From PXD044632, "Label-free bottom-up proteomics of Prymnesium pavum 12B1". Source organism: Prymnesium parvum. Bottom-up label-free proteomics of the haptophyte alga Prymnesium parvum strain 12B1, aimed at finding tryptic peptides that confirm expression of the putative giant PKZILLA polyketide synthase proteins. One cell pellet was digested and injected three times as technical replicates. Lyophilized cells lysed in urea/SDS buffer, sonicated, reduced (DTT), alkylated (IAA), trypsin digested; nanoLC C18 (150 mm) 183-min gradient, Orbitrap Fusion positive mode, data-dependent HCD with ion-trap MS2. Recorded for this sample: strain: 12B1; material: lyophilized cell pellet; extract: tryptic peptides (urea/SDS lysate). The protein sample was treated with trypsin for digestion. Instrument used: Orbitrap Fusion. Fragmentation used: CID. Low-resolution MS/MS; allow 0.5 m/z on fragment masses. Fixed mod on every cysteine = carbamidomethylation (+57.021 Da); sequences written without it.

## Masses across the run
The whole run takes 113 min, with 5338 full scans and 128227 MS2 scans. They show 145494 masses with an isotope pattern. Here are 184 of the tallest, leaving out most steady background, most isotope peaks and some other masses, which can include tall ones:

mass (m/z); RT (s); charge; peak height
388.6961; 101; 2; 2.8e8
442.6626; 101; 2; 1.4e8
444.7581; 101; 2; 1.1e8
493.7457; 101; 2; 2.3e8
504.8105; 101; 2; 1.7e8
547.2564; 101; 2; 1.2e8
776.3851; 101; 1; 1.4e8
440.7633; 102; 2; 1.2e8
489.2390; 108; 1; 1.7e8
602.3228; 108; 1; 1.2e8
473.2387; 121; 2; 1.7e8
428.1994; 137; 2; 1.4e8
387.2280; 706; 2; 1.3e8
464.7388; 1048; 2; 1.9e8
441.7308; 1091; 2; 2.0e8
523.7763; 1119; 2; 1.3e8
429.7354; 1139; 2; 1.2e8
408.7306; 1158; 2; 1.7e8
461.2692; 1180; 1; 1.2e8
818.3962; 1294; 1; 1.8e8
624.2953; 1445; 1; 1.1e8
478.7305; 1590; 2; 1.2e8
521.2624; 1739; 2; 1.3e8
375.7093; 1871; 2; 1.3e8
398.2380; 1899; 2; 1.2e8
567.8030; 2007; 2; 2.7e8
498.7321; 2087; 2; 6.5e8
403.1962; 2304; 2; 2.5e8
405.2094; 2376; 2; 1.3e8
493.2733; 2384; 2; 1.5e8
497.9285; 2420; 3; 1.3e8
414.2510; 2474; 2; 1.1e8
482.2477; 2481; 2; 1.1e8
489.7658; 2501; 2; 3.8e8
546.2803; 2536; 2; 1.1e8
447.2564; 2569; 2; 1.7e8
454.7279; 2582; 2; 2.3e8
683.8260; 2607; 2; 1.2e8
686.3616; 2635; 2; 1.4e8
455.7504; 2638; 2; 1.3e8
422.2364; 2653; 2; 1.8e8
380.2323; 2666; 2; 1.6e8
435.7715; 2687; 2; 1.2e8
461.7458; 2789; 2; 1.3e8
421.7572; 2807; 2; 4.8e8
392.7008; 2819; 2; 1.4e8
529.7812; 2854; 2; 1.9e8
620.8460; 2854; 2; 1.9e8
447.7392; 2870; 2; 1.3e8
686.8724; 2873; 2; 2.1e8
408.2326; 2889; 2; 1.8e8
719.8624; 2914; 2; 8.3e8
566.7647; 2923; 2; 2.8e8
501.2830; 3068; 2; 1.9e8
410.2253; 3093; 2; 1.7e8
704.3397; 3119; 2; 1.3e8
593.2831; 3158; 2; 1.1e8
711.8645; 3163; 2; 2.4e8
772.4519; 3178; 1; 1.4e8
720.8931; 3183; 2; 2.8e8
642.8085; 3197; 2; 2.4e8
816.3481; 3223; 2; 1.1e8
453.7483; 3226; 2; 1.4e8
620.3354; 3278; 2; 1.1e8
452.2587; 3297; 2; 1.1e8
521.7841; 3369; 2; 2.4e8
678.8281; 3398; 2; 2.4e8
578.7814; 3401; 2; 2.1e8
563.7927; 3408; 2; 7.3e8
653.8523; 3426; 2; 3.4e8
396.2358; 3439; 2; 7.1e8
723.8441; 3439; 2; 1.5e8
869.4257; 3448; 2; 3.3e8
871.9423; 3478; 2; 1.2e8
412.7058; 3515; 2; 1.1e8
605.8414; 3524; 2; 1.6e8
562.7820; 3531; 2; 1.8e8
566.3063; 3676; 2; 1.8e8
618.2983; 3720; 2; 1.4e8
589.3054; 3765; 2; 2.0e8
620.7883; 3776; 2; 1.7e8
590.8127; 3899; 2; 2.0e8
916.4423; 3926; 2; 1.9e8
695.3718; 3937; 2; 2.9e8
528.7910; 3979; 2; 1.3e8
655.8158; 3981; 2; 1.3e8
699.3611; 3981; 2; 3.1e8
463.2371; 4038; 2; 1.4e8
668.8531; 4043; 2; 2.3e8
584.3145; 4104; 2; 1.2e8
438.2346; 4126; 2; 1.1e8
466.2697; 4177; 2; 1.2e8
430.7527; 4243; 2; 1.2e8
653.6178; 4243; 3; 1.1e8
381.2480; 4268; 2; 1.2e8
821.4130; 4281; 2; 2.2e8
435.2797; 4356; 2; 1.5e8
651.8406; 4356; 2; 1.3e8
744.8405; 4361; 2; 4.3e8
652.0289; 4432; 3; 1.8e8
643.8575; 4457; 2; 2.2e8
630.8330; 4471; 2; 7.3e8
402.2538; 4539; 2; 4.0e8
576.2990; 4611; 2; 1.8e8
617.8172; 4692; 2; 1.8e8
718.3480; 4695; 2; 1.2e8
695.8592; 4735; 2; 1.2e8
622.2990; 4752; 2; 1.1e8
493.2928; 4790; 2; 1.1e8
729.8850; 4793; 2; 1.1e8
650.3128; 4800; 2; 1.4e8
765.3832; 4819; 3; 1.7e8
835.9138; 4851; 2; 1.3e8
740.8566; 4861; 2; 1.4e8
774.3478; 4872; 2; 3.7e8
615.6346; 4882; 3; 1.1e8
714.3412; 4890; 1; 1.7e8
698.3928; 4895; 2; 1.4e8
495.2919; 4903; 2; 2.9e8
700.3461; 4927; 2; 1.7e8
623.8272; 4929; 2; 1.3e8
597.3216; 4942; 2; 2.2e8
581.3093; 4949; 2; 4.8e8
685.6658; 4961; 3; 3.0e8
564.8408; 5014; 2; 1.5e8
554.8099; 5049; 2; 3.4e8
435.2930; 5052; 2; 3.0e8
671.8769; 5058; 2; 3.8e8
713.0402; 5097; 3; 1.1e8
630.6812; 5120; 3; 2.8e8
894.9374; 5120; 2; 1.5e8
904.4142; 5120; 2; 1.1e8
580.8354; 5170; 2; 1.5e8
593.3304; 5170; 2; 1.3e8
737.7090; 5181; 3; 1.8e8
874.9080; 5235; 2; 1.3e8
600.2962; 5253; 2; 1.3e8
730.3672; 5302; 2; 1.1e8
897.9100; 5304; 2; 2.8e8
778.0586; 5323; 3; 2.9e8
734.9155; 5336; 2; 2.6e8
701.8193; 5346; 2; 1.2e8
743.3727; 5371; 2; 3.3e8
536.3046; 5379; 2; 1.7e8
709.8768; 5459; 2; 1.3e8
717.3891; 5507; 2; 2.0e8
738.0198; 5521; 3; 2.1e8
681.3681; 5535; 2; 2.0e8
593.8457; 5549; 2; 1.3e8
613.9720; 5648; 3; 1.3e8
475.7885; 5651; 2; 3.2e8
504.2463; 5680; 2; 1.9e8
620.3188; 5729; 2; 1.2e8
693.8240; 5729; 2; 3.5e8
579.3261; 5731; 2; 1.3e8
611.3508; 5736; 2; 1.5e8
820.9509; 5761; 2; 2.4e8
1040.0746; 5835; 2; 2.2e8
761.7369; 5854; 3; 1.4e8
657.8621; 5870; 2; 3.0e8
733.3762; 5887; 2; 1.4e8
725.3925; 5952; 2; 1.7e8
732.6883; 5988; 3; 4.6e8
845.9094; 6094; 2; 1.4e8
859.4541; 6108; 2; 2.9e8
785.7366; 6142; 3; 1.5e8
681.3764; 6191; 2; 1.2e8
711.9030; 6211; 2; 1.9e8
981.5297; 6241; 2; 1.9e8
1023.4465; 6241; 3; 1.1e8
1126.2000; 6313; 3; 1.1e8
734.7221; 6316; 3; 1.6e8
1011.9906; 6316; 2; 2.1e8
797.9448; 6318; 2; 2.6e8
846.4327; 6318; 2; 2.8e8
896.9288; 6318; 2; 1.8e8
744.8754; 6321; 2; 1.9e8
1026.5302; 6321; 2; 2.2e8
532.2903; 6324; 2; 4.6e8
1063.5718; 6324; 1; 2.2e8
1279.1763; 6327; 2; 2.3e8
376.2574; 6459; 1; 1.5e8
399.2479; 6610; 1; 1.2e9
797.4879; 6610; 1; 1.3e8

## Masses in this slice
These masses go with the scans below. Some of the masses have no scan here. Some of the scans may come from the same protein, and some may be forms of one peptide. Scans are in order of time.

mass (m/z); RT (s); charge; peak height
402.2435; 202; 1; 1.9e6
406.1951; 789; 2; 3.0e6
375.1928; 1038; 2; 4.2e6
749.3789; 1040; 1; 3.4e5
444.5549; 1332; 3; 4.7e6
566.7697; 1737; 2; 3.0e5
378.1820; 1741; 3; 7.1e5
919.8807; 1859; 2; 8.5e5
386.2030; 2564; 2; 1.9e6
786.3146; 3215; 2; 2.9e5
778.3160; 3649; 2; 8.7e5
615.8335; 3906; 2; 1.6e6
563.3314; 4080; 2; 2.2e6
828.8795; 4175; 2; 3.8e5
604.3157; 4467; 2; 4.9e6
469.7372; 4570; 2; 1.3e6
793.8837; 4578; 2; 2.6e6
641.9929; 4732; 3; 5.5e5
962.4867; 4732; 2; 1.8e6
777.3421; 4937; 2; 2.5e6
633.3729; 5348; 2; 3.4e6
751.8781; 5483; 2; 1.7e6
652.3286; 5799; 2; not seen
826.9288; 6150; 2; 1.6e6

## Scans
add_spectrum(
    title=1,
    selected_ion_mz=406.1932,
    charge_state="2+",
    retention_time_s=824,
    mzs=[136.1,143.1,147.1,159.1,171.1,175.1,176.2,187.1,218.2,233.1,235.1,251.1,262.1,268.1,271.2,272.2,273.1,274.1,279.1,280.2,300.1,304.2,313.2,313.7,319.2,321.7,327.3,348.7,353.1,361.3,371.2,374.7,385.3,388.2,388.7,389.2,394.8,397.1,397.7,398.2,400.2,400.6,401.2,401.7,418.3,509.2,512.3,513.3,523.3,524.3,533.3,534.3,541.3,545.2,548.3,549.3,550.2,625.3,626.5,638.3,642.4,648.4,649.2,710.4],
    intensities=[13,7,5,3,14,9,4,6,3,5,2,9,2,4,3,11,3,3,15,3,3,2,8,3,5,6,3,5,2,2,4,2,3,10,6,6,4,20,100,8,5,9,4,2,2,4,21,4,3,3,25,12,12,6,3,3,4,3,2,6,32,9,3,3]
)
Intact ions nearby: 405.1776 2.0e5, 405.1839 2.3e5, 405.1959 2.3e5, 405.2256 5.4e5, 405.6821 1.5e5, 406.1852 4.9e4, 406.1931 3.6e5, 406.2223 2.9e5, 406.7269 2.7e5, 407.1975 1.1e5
Peak identities: 533.3 is y(5), 397.1 is prec-H2O++, 279.1 is b(2), 534.3 is y(5) 13C, 648.4 is y(6), 251.1 is a(2), 147.1 is y(1), 319.2 is y(3), 649.2 is y(6) 13C, 218.2 is y(2), 418.3 is y(4), 262.1 is b(2)-NH3
Assignment: YDDVTAK (confidence 99%)

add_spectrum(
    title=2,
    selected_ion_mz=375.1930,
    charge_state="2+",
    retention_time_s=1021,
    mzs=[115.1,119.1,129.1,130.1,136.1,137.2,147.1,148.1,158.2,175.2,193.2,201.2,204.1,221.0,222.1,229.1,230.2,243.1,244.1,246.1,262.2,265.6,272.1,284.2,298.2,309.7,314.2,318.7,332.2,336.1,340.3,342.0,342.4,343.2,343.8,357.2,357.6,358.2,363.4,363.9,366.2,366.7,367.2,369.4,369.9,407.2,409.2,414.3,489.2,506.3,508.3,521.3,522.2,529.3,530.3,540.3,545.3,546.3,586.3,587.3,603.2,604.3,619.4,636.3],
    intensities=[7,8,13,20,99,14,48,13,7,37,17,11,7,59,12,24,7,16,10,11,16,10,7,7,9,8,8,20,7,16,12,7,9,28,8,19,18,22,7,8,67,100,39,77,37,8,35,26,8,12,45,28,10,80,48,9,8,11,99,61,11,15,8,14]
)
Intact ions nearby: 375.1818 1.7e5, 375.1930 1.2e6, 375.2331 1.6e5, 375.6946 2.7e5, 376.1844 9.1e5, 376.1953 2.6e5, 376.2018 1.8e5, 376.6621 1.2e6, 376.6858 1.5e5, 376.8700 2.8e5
Peak identities: 586.3 is y(6), 529.3 is y(5), 366.2 is prec-H2O++, 221.0 is b(2), 147.1 is y(1), 343.2 is y(3), 414.3 is y(4), 229.1 is y(2)-NH3, 193.2 is a(2), 336.1 is b(3), 129.1 is y(1)-H2O, 603.2 is b(6), 246.1 is y(2), 407.2 is b(4)
Assignment: YGDAPVK (confidence 99%)

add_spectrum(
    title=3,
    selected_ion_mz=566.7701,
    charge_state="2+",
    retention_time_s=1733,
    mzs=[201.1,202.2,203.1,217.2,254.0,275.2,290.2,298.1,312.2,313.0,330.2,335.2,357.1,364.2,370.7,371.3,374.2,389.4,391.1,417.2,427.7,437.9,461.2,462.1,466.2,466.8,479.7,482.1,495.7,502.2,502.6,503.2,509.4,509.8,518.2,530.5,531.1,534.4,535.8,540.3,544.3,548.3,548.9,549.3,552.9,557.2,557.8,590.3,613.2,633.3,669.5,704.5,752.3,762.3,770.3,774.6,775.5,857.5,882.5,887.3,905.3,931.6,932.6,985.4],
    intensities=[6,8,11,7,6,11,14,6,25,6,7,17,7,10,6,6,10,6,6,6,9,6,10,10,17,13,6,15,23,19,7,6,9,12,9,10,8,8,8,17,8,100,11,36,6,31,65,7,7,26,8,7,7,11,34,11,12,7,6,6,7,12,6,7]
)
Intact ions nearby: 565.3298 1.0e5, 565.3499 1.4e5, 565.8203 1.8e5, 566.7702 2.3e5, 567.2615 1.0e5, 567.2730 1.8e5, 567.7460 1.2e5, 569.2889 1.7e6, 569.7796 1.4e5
Peak identities: 557.8 is prec-H2O++, 633.3 is y(5), 502.2 is y(4), 482.1 is b(5)-H2O, 466.8 is y(8)++, 762.3 is y(6), 374.2 is y(3), 357.1 is y(3)-NH3, 985.4 is y(9)-H2O, 613.2 is b(6)-H2O, 887.3 is b(8), 371.3 is b(4), 201.1 is b(2), 417.2 is y(7)++
Assignment: EAVAEMQQAR (confidence 99%)

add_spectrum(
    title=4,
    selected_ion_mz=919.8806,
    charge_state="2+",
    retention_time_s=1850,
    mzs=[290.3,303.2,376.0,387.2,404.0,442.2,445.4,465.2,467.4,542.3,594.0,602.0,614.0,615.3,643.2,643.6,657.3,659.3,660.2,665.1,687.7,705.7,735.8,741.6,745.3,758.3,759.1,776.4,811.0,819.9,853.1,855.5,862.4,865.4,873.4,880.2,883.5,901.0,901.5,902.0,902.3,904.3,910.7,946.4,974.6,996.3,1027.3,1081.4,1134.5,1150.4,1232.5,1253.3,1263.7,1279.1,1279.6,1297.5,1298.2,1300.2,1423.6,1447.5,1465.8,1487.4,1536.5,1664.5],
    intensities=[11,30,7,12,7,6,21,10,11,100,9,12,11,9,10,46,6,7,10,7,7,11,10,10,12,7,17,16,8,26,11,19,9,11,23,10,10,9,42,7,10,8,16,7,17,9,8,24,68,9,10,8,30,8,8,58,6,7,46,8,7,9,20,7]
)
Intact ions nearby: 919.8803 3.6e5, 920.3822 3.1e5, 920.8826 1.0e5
Peak identities: 542.3 is y(6), 1134.5 is y(11), 1297.5 is b(11), 643.6 is y(7), 1423.6 is y(13), 1263.7 is y(12), 303.2 is y(3), 819.9 is y(15)++, 1081.4 is b(9), 873.4 is y(9), 445.4 is y(5), 1536.5 is b(14), 855.5 is y(9)-H2O, 974.6 is y(10), 776.4 is y(14)++, 910.7 is prec-H2O++, 865.4 is b(7), 811.0 is y(15)-H2O++, 1447.5 is b(13)-H2O, 1279.6 is b(11)-H2O, 758.3 is y(8), 1664.5 is b(16), 1465.8 is b(13)
Assignment: TVSQCECTDDTPAAGAR (confidence 99%)

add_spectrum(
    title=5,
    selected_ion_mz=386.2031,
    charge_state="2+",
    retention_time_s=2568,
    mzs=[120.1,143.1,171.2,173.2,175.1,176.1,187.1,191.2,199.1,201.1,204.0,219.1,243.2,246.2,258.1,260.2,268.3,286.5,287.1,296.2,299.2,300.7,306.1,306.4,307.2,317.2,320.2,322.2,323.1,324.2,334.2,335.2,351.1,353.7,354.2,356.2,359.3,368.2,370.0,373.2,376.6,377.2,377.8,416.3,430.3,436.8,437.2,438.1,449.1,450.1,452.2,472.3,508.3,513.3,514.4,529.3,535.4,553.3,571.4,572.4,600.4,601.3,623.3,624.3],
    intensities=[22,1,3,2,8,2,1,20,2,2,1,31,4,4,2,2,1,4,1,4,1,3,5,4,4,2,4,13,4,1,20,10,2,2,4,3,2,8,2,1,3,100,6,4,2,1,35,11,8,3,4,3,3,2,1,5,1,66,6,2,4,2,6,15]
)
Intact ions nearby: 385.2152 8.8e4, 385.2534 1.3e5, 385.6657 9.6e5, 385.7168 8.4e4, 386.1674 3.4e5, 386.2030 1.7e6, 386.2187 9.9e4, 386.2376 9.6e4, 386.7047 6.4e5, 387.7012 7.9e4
Peak identities: 377.2 is prec-H2O++, 553.3 is y(5), 219.1 is b(2), 191.2 is a(2), 334.2 is y(3)-NH3, 624.3 is y(6), 452.2 is y(4), 320.2 is b(3), 201.1 is b(2)-H2O, 351.1 is y(3)
Assignment: FATTFGK (confidence 95%)

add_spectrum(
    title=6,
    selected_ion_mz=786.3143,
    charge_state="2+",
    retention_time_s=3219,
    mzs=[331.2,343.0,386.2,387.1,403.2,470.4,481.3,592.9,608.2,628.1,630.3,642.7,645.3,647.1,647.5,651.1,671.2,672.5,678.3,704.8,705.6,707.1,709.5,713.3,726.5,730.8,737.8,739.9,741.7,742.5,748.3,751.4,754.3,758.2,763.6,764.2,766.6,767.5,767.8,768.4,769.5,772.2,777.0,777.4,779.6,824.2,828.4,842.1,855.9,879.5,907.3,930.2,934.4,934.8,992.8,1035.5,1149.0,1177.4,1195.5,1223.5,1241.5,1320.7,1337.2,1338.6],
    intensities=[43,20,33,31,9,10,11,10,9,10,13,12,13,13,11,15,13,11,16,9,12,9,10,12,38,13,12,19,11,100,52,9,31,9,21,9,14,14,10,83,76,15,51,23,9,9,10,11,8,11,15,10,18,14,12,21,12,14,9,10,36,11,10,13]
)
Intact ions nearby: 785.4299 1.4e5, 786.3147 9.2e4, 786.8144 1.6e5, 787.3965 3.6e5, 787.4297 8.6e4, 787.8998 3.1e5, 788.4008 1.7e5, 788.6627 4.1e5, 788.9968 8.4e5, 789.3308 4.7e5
Peak identities: 748.3 is y(7), 777.0 is prec-H2O++, 331.2 is y(3), 1241.5 is b(11), 1035.5 is y(9), 934.4 is y(8), 907.3 is b(8)-H2O, 630.3 is y(6)-NH3, 1223.5 is b(11)-H2O, 1195.5 is y(10), 824.2 is b(7)
Assignment: M[+15.9949]GGDCTWTGCVPSK (confidence 99%)

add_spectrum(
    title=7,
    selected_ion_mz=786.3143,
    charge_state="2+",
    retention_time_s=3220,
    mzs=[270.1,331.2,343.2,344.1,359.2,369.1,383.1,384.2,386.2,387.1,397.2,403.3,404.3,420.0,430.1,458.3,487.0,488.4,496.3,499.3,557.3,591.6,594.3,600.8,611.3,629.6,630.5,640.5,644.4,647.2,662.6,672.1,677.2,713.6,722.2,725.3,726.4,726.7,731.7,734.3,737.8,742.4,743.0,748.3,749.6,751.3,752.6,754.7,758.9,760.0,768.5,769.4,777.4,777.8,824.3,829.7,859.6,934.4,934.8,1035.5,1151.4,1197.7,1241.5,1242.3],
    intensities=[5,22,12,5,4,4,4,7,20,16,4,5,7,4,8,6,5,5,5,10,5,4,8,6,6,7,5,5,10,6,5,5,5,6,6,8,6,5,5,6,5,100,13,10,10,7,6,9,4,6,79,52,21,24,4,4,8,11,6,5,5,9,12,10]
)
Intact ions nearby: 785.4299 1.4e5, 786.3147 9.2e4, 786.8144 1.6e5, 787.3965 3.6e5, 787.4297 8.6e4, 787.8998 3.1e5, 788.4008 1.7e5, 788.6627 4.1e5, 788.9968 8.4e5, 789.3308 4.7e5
The same precursor as scan 6 and at about the same time. Recurring here: scan 6's b(7), b(11), y(3), y(7), y(8) and y(9).
Peak identities: 331.2 is y(3), 777.4 is prec-H2O++, 1241.5 is b(11), 934.4 is y(8), 748.3 is y(7), 430.1 is y(4), 647.2 is y(6), 1035.5 is y(9), 359.2 is b(4)-H2O, 824.3 is b(7)
Assignment: M[+15.9949]GGDCTWTGCVPSK (confidence 90%)

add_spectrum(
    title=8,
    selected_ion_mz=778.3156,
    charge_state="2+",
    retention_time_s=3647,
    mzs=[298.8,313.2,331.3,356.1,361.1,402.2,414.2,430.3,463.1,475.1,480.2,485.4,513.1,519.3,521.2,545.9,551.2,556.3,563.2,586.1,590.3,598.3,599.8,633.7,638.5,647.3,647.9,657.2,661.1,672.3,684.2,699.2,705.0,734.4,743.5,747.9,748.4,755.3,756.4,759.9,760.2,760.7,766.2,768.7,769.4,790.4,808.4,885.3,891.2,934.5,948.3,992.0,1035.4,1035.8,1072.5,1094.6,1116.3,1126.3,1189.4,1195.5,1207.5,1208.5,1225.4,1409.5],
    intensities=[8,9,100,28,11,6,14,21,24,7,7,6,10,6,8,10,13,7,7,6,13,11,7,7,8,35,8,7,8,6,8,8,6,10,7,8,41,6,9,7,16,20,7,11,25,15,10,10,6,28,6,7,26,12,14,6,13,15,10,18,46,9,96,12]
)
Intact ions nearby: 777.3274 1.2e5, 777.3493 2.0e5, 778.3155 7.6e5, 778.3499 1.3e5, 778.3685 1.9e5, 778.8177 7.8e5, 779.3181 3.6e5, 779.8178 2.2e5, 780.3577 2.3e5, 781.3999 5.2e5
Relative to scan 6, the neutral mass is about 16.00 Da lighter. The peaks in common include that scan's y(3), y(7), y(8), y(9) and y(10). Moved by the same mass: that scan's b(7) to 808.4, b(11) to 1225.4.
Peak identities: 331.3 is y(3), 1225.4 is b(11), 1207.5 is b(11)-H2O, 748.4 is y(7), 647.3 is y(6), 934.5 is y(8), 1035.4 is y(9), 769.4 is prec-H2O++, 430.3 is y(4), 1195.5 is y(10), 1126.3 is b(10), 590.3 is y(5), 1409.5 is b(13), 598.3 is y(10)++, 361.1 is b(4), 808.4 is b(7), 1208.5 is b(11)-H2O 13C, 313.2 is y(3)-H2O, 521.2 is b(5), 684.2 is y(12)++, 948.3 is b(9)-H2O, 891.2 is b(8)-H2O
Assignment: MGGDCTWTGCVPSK (confidence 99%)

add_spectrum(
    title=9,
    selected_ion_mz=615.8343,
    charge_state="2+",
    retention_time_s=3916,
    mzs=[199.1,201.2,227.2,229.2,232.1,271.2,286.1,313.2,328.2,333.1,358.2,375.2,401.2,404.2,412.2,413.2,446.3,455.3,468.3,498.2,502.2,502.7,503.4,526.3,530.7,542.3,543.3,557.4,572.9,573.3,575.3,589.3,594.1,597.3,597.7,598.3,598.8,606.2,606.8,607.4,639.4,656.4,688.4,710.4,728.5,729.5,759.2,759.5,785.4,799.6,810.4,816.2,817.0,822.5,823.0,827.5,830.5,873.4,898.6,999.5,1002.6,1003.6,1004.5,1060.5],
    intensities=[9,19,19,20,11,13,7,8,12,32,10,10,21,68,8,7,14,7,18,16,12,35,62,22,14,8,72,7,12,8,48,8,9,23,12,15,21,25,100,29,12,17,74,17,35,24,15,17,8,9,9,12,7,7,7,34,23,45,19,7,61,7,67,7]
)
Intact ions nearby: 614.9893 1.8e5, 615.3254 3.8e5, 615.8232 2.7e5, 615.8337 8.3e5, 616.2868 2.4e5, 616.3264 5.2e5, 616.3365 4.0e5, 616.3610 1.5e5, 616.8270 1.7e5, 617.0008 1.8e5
Peak identities: 606.8 is prec-H2O++, 404.2 is y(4), 503.4 is y(5), 1002.6 is y(10), 728.5 is b(7), 827.5 is b(8), 333.1 is y(3), 729.5 is y(7), 597.3 is b(6)-H2O, 830.5 is y(8), 401.2 is b(4), 229.2 is b(2), 201.2 is a(2), 898.6 is b(9), 710.4 is b(7)-H2O, 502.2 is b(5) or y(10)++, 232.1 is y(2), 286.1 is b(3), 557.4 is y(11)-H2O++, 999.5 is b(10), 1003.6 is y(10) 13C
Assignment: VEGDTLLVATGR (confidence 99%)

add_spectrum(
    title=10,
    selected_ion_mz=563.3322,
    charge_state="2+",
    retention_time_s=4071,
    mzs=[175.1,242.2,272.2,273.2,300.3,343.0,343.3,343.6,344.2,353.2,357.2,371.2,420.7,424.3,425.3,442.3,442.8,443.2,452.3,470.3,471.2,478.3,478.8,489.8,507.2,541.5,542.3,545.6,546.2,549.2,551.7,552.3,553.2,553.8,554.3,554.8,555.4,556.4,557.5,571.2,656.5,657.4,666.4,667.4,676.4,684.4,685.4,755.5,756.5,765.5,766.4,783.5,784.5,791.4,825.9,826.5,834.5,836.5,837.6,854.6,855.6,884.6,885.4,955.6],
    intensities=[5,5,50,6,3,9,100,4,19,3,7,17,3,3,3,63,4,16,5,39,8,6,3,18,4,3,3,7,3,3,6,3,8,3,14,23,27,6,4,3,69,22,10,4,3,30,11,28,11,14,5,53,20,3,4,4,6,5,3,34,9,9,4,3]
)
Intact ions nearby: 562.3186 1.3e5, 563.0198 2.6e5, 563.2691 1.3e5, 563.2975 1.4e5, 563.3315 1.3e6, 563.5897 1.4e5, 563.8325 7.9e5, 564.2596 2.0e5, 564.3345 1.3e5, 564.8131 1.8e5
Peak identities: 343.3 is y(3), 656.5 is y(6), 442.3 is y(4), 783.5 is b(8), 272.2 is y(2), 470.3 is b(5), 854.6 is b(9), 684.4 is b(7), 755.5 is y(7), 555.4 is y(5), 657.4 is y(6) 13C, 784.5 is b(8) 13C, 371.2 is b(4), 765.5 is b(8)-H2O, 554.3 is prec-H2O++, 685.4 is b(7) 13C, 756.5 is y(7) 13C, 666.4 is b(7)-H2O, 884.6 is y(8), 855.6 is b(9) 13C, 471.2 is b(5) 13C, 478.3 is y(9)++, 556.4 is y(5) 13C, 766.4 is b(8)-H2O 13C, 452.3 is b(5)-H2O, 175.1 is y(1), 836.5 is b(9)-H2O, 242.2 is b(3), 667.4 is b(7)-H2O 13C, 442.8 is y(8)++, 826.5 is a(9), 353.2 is b(4)-H2O, 955.6 is y(9), 837.6 is b(9)-H2O 13C, 425.3 is y(4)-NH3, 571.2 is b(6), 424.3 is y(4)-H2O
Assignment: LGAEVTLVAPR (confidence 99%)

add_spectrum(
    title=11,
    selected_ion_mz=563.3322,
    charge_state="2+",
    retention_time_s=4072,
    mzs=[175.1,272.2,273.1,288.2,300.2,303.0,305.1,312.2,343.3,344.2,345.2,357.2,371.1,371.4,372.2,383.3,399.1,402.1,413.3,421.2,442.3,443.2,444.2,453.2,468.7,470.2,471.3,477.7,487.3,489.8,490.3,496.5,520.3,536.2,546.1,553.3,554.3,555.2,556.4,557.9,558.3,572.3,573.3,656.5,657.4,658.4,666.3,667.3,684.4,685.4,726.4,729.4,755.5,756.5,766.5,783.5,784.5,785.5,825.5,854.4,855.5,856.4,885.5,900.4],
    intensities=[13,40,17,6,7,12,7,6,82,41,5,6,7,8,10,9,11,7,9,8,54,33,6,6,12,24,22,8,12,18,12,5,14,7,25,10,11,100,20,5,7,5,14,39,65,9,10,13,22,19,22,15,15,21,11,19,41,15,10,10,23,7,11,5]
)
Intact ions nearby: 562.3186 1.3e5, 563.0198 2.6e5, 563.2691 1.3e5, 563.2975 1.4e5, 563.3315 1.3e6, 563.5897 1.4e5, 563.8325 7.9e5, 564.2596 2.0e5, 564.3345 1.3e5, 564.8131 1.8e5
The same precursor as scan 10 and at about the same time. Recurring here: that scan's b(8), b(9), y(1), y(2), y(3), y(4), y(6) and y(7).
Peak identities: 343.3 is y(3), 442.3 is y(4), 272.2 is y(2), 656.5 is y(6), 470.2 is b(5), 684.4 is b(7), 783.5 is b(8), 755.5 is y(7), 175.1 is y(1), 554.3 is prec-H2O++, 553.3 is b(6)-H2O, 854.4 is b(9), 666.3 is b(7)-H2O, 371.1 is b(4), 453.2 is b(5)-NH3
Assignment: LGAEVTLVAPR (confidence 99%)

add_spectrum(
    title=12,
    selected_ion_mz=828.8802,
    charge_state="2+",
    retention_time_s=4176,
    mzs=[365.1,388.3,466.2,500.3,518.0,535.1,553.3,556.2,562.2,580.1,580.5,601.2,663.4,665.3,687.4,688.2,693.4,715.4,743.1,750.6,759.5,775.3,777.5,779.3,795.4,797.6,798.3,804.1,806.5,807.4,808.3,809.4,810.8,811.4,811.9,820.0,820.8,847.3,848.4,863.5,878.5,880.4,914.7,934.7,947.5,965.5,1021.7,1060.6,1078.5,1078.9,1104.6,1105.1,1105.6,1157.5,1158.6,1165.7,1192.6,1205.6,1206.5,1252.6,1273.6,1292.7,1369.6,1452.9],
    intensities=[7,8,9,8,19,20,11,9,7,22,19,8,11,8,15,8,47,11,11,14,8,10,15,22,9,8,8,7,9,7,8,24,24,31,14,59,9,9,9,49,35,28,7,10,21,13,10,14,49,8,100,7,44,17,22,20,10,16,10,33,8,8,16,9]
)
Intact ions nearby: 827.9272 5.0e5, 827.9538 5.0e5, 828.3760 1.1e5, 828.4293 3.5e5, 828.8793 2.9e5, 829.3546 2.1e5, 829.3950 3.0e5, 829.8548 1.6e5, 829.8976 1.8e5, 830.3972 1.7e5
Peak identities: 1104.6 is y(10), 820.0 is prec-H2O++, 1078.5 is b(10)-H2O, 878.5 is y(8), 779.3 is b(7), 535.1 is b(5)-H2O, 1205.6 is y(11), 553.3 is b(5), 1206.5 is y(11) 13C, 1452.9 is y(13), 1292.7 is y(12), 365.1 is b(3)
Assignment: GM[+15.9949]CSTPEPGYSLTLK (confidence 90%)

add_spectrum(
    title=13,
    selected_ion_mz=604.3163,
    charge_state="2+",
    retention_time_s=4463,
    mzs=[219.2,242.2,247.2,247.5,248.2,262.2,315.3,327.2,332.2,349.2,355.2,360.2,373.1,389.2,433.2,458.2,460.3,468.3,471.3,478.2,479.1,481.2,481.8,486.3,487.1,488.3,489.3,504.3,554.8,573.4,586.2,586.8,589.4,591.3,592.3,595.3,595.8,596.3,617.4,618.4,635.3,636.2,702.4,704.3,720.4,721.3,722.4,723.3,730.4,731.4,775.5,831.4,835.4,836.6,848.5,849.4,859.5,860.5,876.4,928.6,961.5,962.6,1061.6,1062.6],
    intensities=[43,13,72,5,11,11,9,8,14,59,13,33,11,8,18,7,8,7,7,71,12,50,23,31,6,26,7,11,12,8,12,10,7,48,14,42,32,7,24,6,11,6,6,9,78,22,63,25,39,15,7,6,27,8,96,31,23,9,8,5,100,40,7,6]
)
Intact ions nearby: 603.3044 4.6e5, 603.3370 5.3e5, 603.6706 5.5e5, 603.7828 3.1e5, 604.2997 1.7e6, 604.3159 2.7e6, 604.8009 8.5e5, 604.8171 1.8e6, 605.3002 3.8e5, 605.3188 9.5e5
Peak identities: 961.5 is y(8), 848.5 is y(7), 720.4 is y(6), 247.2 is b(2), 478.2 is y(4), 349.2 is y(3), 481.2 is y(8)++, 591.3 is y(5), 219.2 is a(2), 595.3 is prec-H2O++, 962.6 is y(8) 13C, 730.4 is b(6), 360.2 is b(3), 849.4 is y(7) 13C, 488.3 is b(4), 617.4 is b(5), 859.5 is b(7), 721.3 is y(6) 13C, 731.4 is b(6) 13C, 592.3 is y(5) 13C, 332.2 is a(3), 479.1 is y(4) 13C, 554.8 is y(9)++, 262.2 is y(2), 860.5 is b(7) 13C, 573.4 is y(5)-H2O, 471.3 is b(4)-NH3, 489.3 is b(4) 13C, 589.4 is a(5), 618.4 is b(5) 13C, 928.6 is b(8)-H2O
Assignment: VFLQEIESSR (confidence 99%)

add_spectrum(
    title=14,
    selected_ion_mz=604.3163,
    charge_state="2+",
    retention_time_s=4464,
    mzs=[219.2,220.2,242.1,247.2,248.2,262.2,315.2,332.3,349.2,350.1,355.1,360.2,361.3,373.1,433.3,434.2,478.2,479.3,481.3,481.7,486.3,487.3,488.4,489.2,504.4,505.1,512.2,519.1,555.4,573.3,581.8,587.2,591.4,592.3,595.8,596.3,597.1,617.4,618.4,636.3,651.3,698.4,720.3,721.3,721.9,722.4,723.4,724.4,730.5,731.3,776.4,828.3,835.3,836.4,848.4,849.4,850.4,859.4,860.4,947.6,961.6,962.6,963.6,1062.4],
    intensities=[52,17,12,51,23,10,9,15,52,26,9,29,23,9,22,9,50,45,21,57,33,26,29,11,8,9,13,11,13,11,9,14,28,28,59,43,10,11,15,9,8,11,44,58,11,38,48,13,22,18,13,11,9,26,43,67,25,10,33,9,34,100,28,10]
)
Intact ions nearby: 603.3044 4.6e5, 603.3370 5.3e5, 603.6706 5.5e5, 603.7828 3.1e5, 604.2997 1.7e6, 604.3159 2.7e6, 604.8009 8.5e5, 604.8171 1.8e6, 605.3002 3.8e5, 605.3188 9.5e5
The same precursor as scan 13 and at about the same time. Recurring here: that scan's y(2), y(3), y(4), y(5), y(6), y(7), y(8) and y(8)++.
Peak identities: 595.8 is prec-H2O++, 219.2 is a(2), 349.2 is y(3), 247.2 is b(2), 478.2 is y(4), 720.3 is y(6), 848.4 is y(7), 596.3 is prec-NH3++, 961.6 is y(8), 360.2 is b(3), 488.4 is b(4), 591.4 is y(5), 730.5 is b(6), 481.3 is y(8)++, 332.3 is a(3), 617.4 is b(5), 489.2 is b(4) 13C, 573.3 is y(5)-H2O, 859.4 is b(7), 262.2 is y(2)
Assignment: VFLQEIESSR (confidence 99%)

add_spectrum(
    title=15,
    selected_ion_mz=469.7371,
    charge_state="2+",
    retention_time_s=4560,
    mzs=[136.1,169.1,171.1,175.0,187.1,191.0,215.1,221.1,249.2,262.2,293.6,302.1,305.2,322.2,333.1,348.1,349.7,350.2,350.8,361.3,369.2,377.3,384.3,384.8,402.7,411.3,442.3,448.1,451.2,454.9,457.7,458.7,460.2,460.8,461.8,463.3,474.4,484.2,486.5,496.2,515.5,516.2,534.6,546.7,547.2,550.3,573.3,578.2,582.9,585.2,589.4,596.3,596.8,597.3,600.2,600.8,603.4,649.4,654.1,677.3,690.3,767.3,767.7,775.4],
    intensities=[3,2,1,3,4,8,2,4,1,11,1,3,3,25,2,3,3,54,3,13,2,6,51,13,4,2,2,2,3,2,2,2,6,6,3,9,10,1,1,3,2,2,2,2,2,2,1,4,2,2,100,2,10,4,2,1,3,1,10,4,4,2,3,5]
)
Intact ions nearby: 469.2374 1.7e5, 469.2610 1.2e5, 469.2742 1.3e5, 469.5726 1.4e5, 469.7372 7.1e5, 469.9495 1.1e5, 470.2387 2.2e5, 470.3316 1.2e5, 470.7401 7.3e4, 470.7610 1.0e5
Peak identities: 589.4 is y(5), 350.2 is b(2), 322.2 is a(2), 361.3 is y(3), 262.2 is y(2), 474.4 is y(4), 460.8 is prec-H2O++, 775.4 is y(6), 677.3 is b(5), 578.2 is b(4), 175.0 is y(1), 550.3 is a(4)
Assignment: YWDLVSR (confidence 99%)

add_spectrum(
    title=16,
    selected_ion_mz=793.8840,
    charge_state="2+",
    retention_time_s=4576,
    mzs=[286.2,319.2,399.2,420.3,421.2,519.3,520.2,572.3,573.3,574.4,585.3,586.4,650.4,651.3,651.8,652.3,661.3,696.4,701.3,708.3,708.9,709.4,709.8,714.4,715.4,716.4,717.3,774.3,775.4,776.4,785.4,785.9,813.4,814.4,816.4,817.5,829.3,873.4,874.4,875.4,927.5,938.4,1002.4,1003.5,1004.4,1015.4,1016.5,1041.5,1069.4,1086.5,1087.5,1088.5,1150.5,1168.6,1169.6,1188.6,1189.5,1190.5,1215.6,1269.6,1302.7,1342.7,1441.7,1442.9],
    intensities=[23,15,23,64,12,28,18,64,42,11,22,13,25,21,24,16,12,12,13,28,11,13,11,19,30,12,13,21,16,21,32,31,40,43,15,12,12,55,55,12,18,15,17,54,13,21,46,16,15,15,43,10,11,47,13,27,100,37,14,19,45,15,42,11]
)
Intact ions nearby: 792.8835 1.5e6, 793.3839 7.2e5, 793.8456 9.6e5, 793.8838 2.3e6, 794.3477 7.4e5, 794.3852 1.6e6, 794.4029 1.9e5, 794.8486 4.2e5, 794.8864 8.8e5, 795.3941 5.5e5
Peak identities: 572.3 is y(5), 873.4 is y(8), 1188.6 is y(10), 399.2 is b(4), 286.2 is b(3), 585.3 is b(5), 1015.4 is b(9), 714.4 is b(6), 1002.4 is y(9), 816.4 is y(7), 701.3 is y(6), 696.4 is b(6)-H2O
Assignment: TAIIWEGDEPNDVK (confidence 99%)

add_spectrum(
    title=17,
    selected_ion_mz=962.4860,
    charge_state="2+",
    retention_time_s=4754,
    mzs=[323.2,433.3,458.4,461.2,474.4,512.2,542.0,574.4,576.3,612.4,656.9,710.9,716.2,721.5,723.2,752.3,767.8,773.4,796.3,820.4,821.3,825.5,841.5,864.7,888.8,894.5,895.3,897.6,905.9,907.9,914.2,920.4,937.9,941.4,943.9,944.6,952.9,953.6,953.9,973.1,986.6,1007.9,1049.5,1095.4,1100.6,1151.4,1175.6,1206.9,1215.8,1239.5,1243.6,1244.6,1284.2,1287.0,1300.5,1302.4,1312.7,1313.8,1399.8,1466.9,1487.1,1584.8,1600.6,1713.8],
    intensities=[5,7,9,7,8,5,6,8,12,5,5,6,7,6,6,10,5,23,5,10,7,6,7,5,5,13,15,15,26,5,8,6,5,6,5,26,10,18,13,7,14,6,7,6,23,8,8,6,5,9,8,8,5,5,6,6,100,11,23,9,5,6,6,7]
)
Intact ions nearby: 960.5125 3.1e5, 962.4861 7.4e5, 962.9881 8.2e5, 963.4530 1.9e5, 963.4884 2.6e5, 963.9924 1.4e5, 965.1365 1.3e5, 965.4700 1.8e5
Peak identities: 1312.7 is y(12), 905.9 is y(17)++, 1100.6 is y(10), 773.4 is y(7), 1399.8 is y(13), 953.6 is prec-H2O++, 986.6 is y(9), 1313.8 is y(12) 13C, 458.4 is y(4), 1466.9 is b(14), 1713.8 is y(16), 656.9 is y(12)++, 1215.8 is y(11), 612.4 is b(6)
Assignment: IPLNSSPDNNVEADALVR (confidence 99%)

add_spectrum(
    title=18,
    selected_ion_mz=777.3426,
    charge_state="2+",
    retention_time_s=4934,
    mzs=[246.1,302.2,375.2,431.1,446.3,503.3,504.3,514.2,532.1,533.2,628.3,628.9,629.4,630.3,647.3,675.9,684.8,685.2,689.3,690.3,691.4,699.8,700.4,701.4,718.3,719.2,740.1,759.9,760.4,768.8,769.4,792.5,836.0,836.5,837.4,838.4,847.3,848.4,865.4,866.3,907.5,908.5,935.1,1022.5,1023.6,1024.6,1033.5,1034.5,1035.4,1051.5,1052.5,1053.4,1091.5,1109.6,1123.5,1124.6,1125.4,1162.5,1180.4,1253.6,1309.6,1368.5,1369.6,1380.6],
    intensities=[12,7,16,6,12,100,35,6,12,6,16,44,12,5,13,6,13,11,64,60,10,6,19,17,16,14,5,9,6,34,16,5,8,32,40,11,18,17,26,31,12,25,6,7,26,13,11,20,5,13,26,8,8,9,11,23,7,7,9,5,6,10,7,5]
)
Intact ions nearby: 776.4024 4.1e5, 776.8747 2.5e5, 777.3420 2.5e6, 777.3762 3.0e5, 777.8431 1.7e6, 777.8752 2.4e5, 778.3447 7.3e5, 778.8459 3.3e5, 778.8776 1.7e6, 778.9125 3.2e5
Peak identities: 503.3 is y(5), 689.3 is y(6), 837.4 is a(8), 504.3 is y(5) 13C, 836.5 is y(7), 865.4 is b(8), 847.3 is b(8)-H2O, 375.2 is y(3), 718.3 is b(7), 647.3 is b(6), 1051.5 is b(9), 246.1 is y(2), 907.5 is y(8), 446.3 is y(4), 532.1 is b(5), 1033.5 is b(9)-H2O, 1123.5 is y(10), 1022.5 is y(9), 302.2 is b(3), 1162.5 is b(11)-NH3, 514.2 is b(5)-H2O, 431.1 is b(4), 533.2 is b(5) 13C
Assignment: SVDETDAFWGAEAR (confidence 99%)

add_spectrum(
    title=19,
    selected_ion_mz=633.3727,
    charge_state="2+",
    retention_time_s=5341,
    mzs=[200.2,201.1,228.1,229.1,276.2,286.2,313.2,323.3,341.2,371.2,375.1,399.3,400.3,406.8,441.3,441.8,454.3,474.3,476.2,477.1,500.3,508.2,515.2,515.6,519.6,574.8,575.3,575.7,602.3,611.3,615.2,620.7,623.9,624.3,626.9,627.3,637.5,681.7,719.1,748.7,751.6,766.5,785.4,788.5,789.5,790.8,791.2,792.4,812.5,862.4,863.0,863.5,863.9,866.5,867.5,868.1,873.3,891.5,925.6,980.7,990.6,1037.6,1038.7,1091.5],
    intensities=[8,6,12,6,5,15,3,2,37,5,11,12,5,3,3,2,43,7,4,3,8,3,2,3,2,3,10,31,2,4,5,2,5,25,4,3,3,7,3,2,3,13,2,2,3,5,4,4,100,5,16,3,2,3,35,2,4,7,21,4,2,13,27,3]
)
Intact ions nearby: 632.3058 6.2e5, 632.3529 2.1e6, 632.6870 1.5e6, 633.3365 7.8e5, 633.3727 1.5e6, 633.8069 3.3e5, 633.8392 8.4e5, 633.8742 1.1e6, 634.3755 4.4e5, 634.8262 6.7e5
Peak identities: 812.5 is y(8), 454.3 is b(4), 341.2 is b(3), 1038.7 is y(10), 624.3 is prec-H2O++, 925.6 is y(9), 286.2 is y(3)-NH3, 228.1 is b(2), 200.2 is a(2), 400.3 is y(4), 866.5 is b(8), 751.6 is b(7), 313.2 is a(3), 406.8 is y(8)++, 515.2 is y(5), 602.3 is y(6), 323.3 is b(3)-H2O
Assignment: NILLPLSDPGVK (confidence 99%)

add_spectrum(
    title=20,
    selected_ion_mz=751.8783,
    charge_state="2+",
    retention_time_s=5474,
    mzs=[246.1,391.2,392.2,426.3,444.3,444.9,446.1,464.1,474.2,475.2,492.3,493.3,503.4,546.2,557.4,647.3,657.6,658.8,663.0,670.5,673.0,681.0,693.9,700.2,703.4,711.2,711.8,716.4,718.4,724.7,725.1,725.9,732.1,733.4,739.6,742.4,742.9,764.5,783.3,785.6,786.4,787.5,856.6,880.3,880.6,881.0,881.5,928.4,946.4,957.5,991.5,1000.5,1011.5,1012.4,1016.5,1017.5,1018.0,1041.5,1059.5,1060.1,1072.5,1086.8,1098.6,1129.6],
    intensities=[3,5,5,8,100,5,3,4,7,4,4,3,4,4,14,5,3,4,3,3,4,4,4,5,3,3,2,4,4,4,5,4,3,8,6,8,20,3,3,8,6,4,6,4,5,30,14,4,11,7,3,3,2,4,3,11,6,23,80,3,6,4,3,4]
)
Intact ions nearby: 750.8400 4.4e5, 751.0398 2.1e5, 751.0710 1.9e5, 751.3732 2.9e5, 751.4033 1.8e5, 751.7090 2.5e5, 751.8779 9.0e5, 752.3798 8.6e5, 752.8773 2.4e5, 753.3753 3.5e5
Peak identities: 444.3 is y(4), 1059.5 is b(10), 1041.5 is b(10)-H2O, 742.9 is prec-H2O++, 557.4 is y(5), 946.4 is b(9), 426.3 is y(4)-H2O, 785.6 is y(7), 957.5 is y(9), 856.6 is y(8), 700.2 is b(7)-H2O, 647.3 is b(6), 718.4 is b(7), 928.4 is b(9)-H2O, 546.2 is b(5), 670.5 is y(6)
Assignment: DATEETADLIPSLK (confidence 99%)

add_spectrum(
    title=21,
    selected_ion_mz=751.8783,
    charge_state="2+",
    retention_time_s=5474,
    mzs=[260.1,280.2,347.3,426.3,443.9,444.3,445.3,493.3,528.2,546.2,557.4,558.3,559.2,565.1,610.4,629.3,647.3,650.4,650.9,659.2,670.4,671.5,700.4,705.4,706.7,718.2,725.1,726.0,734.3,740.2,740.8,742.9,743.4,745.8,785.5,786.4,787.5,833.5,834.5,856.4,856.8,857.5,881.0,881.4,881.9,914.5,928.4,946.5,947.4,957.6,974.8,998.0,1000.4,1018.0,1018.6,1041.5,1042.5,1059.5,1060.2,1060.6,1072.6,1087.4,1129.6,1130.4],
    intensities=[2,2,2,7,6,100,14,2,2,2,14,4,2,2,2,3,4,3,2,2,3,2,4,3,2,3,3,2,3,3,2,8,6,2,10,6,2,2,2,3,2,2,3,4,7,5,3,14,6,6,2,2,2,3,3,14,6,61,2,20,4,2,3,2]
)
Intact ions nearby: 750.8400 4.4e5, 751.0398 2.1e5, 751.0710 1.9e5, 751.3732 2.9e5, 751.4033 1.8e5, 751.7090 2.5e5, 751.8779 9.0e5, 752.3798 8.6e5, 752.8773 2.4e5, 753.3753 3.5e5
The same precursor as scan 20 and at about the same time. Shared peaks include that scan's b(7), b(9), b(10), y(4), y(5), y(6), y(7) and y(9).
Peak identities: 444.3 is y(4), 1059.5 is b(10), 1041.5 is b(10)-H2O, 946.5 is b(9), 445.3 is y(4) 13C, 557.4 is y(5), 785.5 is y(7), 742.9 is prec-H2O++, 426.3 is y(4)-H2O, 786.4 is y(7) 13C, 947.4 is b(9) 13C, 1042.5 is b(10)-H2O 13C, 957.6 is y(9), 558.3 is y(5) 13C, 700.4 is b(7)-H2O, 647.3 is b(6), 928.4 is b(9)-H2O, 718.2 is b(7), 670.4 is y(6), 629.3 is b(6)-H2O, 546.2 is b(5), 347.3 is y(3), 528.2 is b(5)-H2O
Assignment: DATEETADLIPSLK (confidence 99%)

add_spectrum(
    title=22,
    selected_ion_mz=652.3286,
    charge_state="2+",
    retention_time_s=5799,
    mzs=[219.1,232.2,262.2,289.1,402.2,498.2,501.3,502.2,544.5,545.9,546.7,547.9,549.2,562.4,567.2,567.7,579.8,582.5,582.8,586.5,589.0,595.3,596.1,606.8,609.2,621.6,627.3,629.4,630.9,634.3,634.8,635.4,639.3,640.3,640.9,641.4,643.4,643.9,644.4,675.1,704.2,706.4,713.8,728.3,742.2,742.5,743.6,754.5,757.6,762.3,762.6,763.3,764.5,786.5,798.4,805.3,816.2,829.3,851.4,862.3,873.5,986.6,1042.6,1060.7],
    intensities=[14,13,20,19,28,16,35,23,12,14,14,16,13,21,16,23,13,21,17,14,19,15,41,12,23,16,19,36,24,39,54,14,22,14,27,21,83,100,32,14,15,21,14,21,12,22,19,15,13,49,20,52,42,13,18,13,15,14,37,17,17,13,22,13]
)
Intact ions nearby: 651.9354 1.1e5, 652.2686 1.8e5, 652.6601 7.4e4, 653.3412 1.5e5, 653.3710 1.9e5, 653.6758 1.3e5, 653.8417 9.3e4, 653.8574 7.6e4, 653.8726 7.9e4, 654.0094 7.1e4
Peak identities: 643.4 is prec-H2O++, 629.4 is y(5), 501.3 is y(4), 402.2 is y(3), 742.5 is y(6), 1042.6 is y(8), 262.2 is b(2), 289.1 is y(2)
Assignment: CTNWLQVLNR (confidence 99%)

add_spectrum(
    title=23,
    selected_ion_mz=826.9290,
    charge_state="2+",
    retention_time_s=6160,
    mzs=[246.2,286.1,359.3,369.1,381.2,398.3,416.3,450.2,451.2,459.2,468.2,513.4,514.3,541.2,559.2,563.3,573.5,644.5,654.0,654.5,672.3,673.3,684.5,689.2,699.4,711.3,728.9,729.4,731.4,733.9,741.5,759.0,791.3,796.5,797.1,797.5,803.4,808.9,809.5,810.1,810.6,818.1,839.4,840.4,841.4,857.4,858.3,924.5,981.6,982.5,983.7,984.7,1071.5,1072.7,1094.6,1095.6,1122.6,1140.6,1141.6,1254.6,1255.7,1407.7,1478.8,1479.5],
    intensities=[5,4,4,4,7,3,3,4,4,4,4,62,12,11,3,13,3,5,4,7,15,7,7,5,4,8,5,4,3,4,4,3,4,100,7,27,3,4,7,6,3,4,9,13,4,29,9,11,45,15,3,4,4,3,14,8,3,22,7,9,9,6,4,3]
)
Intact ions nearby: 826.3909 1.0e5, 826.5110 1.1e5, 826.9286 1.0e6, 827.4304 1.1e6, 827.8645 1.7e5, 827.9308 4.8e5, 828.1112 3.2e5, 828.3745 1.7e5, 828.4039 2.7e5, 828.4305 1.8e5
Peak identities: 796.5 is y(7), 513.4 is y(5), 981.6 is y(9), 857.4 is b(8), 1140.6 is b(10), 672.3 is b(6), 982.5 is y(9) 13C, 1094.6 is y(10), 840.4 is b(8)-NH3, 514.3 is y(5) 13C, 924.5 is y(8), 541.2 is b(5)-H2O, 858.3 is b(8) 13C, 839.4 is b(8)-H2O, 1254.6 is y(11), 711.3 is b(7)-H2O, 1095.6 is y(10) 13C, 673.3 is b(6) 13C, 654.5 is b(6)-H2O, 381.2 is b(4)-H2O, 1141.6 is b(10) 13C, 684.5 is y(12)++, 1407.7 is b(13), 644.5 is a(6), 246.2 is y(2), 359.3 is y(3), 1478.8 is b(14), 841.4 is b(8)-NH3 13C, 699.4 is y(6), 729.4 is b(7), 286.1 is b(3), 818.1 is prec-H2O++, 733.9 is y(13)++, 416.3 is y(4), 559.2 is b(5), 398.3 is y(4)-H2O, 1122.6 is b(10)-H2O
Assignment: EGVLCIGQPWPGIAR (confidence 99%)

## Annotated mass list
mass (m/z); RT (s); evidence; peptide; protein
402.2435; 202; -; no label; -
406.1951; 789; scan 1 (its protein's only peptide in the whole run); YDDVTAK; Uncharacterized protein (A0AB34JXG0) (rests on one peptide)
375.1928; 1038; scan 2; YGDAPVK; Acetyl-coenzyme A synthetase (A0AB34IKA5)
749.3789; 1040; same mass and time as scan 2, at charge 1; YGDAPVK; Acetyl-coenzyme A synthetase (A0AB34IKA5)
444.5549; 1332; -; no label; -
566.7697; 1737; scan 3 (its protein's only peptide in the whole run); EAVAEMQQAR; GB1/RHD3-type G domain-containing protein (A0AB34IQB0) (rests on one peptide)
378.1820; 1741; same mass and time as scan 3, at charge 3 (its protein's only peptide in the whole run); EAVAEMQQAR; GB1/RHD3-type G domain-containing protein (A0AB34IQB0) (rests on one peptide)
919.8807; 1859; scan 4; TVSQCECTDDTPAAGAR; Uncharacterized protein (A0AB34JQX0)
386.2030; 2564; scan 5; FATTFGK; Mercuric reductase (A0AB34J2A8)
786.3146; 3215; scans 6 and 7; M[+15.9949]GGDCTWTGCVPSK; Mercuric reductase (A0AB34J2A8)
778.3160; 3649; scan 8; MGGDCTWTGCVPSK; Mercuric reductase (A0AB34J2A8)
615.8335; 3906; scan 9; VEGDTLLVATGR; Mercuric reductase (A0AB34J2A8)
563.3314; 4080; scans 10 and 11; LGAEVTLVAPR; Mercuric reductase (A0AB34J2A8)
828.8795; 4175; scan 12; GM[+15.9949]CSTPEPGYSLTLK; Arp2/3 complex 34 kDa subunit (A0AB34JCU1)
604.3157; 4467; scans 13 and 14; VFLQEIESSR; Arp2/3 complex 34 kDa subunit (A0AB34JCU1)
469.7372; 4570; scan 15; YWDLVSR; Acetyl-coenzyme A synthetase (A0AB34IKA5)
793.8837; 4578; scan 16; TAIIWEGDEPNDVK; Acetyl-coenzyme A synthetase (A0AB34IKA5)
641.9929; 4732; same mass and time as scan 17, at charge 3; IPLNSSPDNNVEADALVR; Arp2/3 complex 34 kDa subunit (A0AB34JCU1)
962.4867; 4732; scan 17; IPLNSSPDNNVEADALVR; Arp2/3 complex 34 kDa subunit (A0AB34JCU1)
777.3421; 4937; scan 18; SVDETDAFWGAEAR; Acetyl-coenzyme A synthetase (A0AB34IKA5)
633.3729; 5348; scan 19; NILLPLSDPGVK; Mercuric reductase (A0AB34J2A8)
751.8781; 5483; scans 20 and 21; DATEETADLIPSLK; Acetyl-coenzyme A synthetase (A0AB34IKA5)
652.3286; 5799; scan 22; CTNWLQVLNR; Arp2/3 complex 34 kDa subunit (A0AB34JCU1)
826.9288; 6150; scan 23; EGVLCIGQPWPGIAR; Acetyl-coenzyme A synthetase (A0AB34IKA5)

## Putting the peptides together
- Scans 2, 15, 16, 18, 20, 21 and 23: 6 peptides of Acetyl-coenzyme A synthetase (AB1Y20_011874, A0AB34IKA5). These scans cover residues 33-46, 91-104, 340-346, 365-371, 461-475 and 567-580 of its 651 residues.
- Scans 5, 6, 7, 8, 9, 10, 11 and 19: 5 peptides of Mercuric reductase (AB1Y20_007102, A0AB34J2A8). These scans cover residues 32-38, 48-61, 211-221, 273-284 and 345-356 of its 494 residues.
- Scans 12, 13, 14, 17 and 22: 4 peptides of Arp2/3 complex 34 kDa subunit (AB1Y20_023017, A0AB34JCU1). These scans cover residues 85-117, 187-196 and 282-291 of its 313 residues.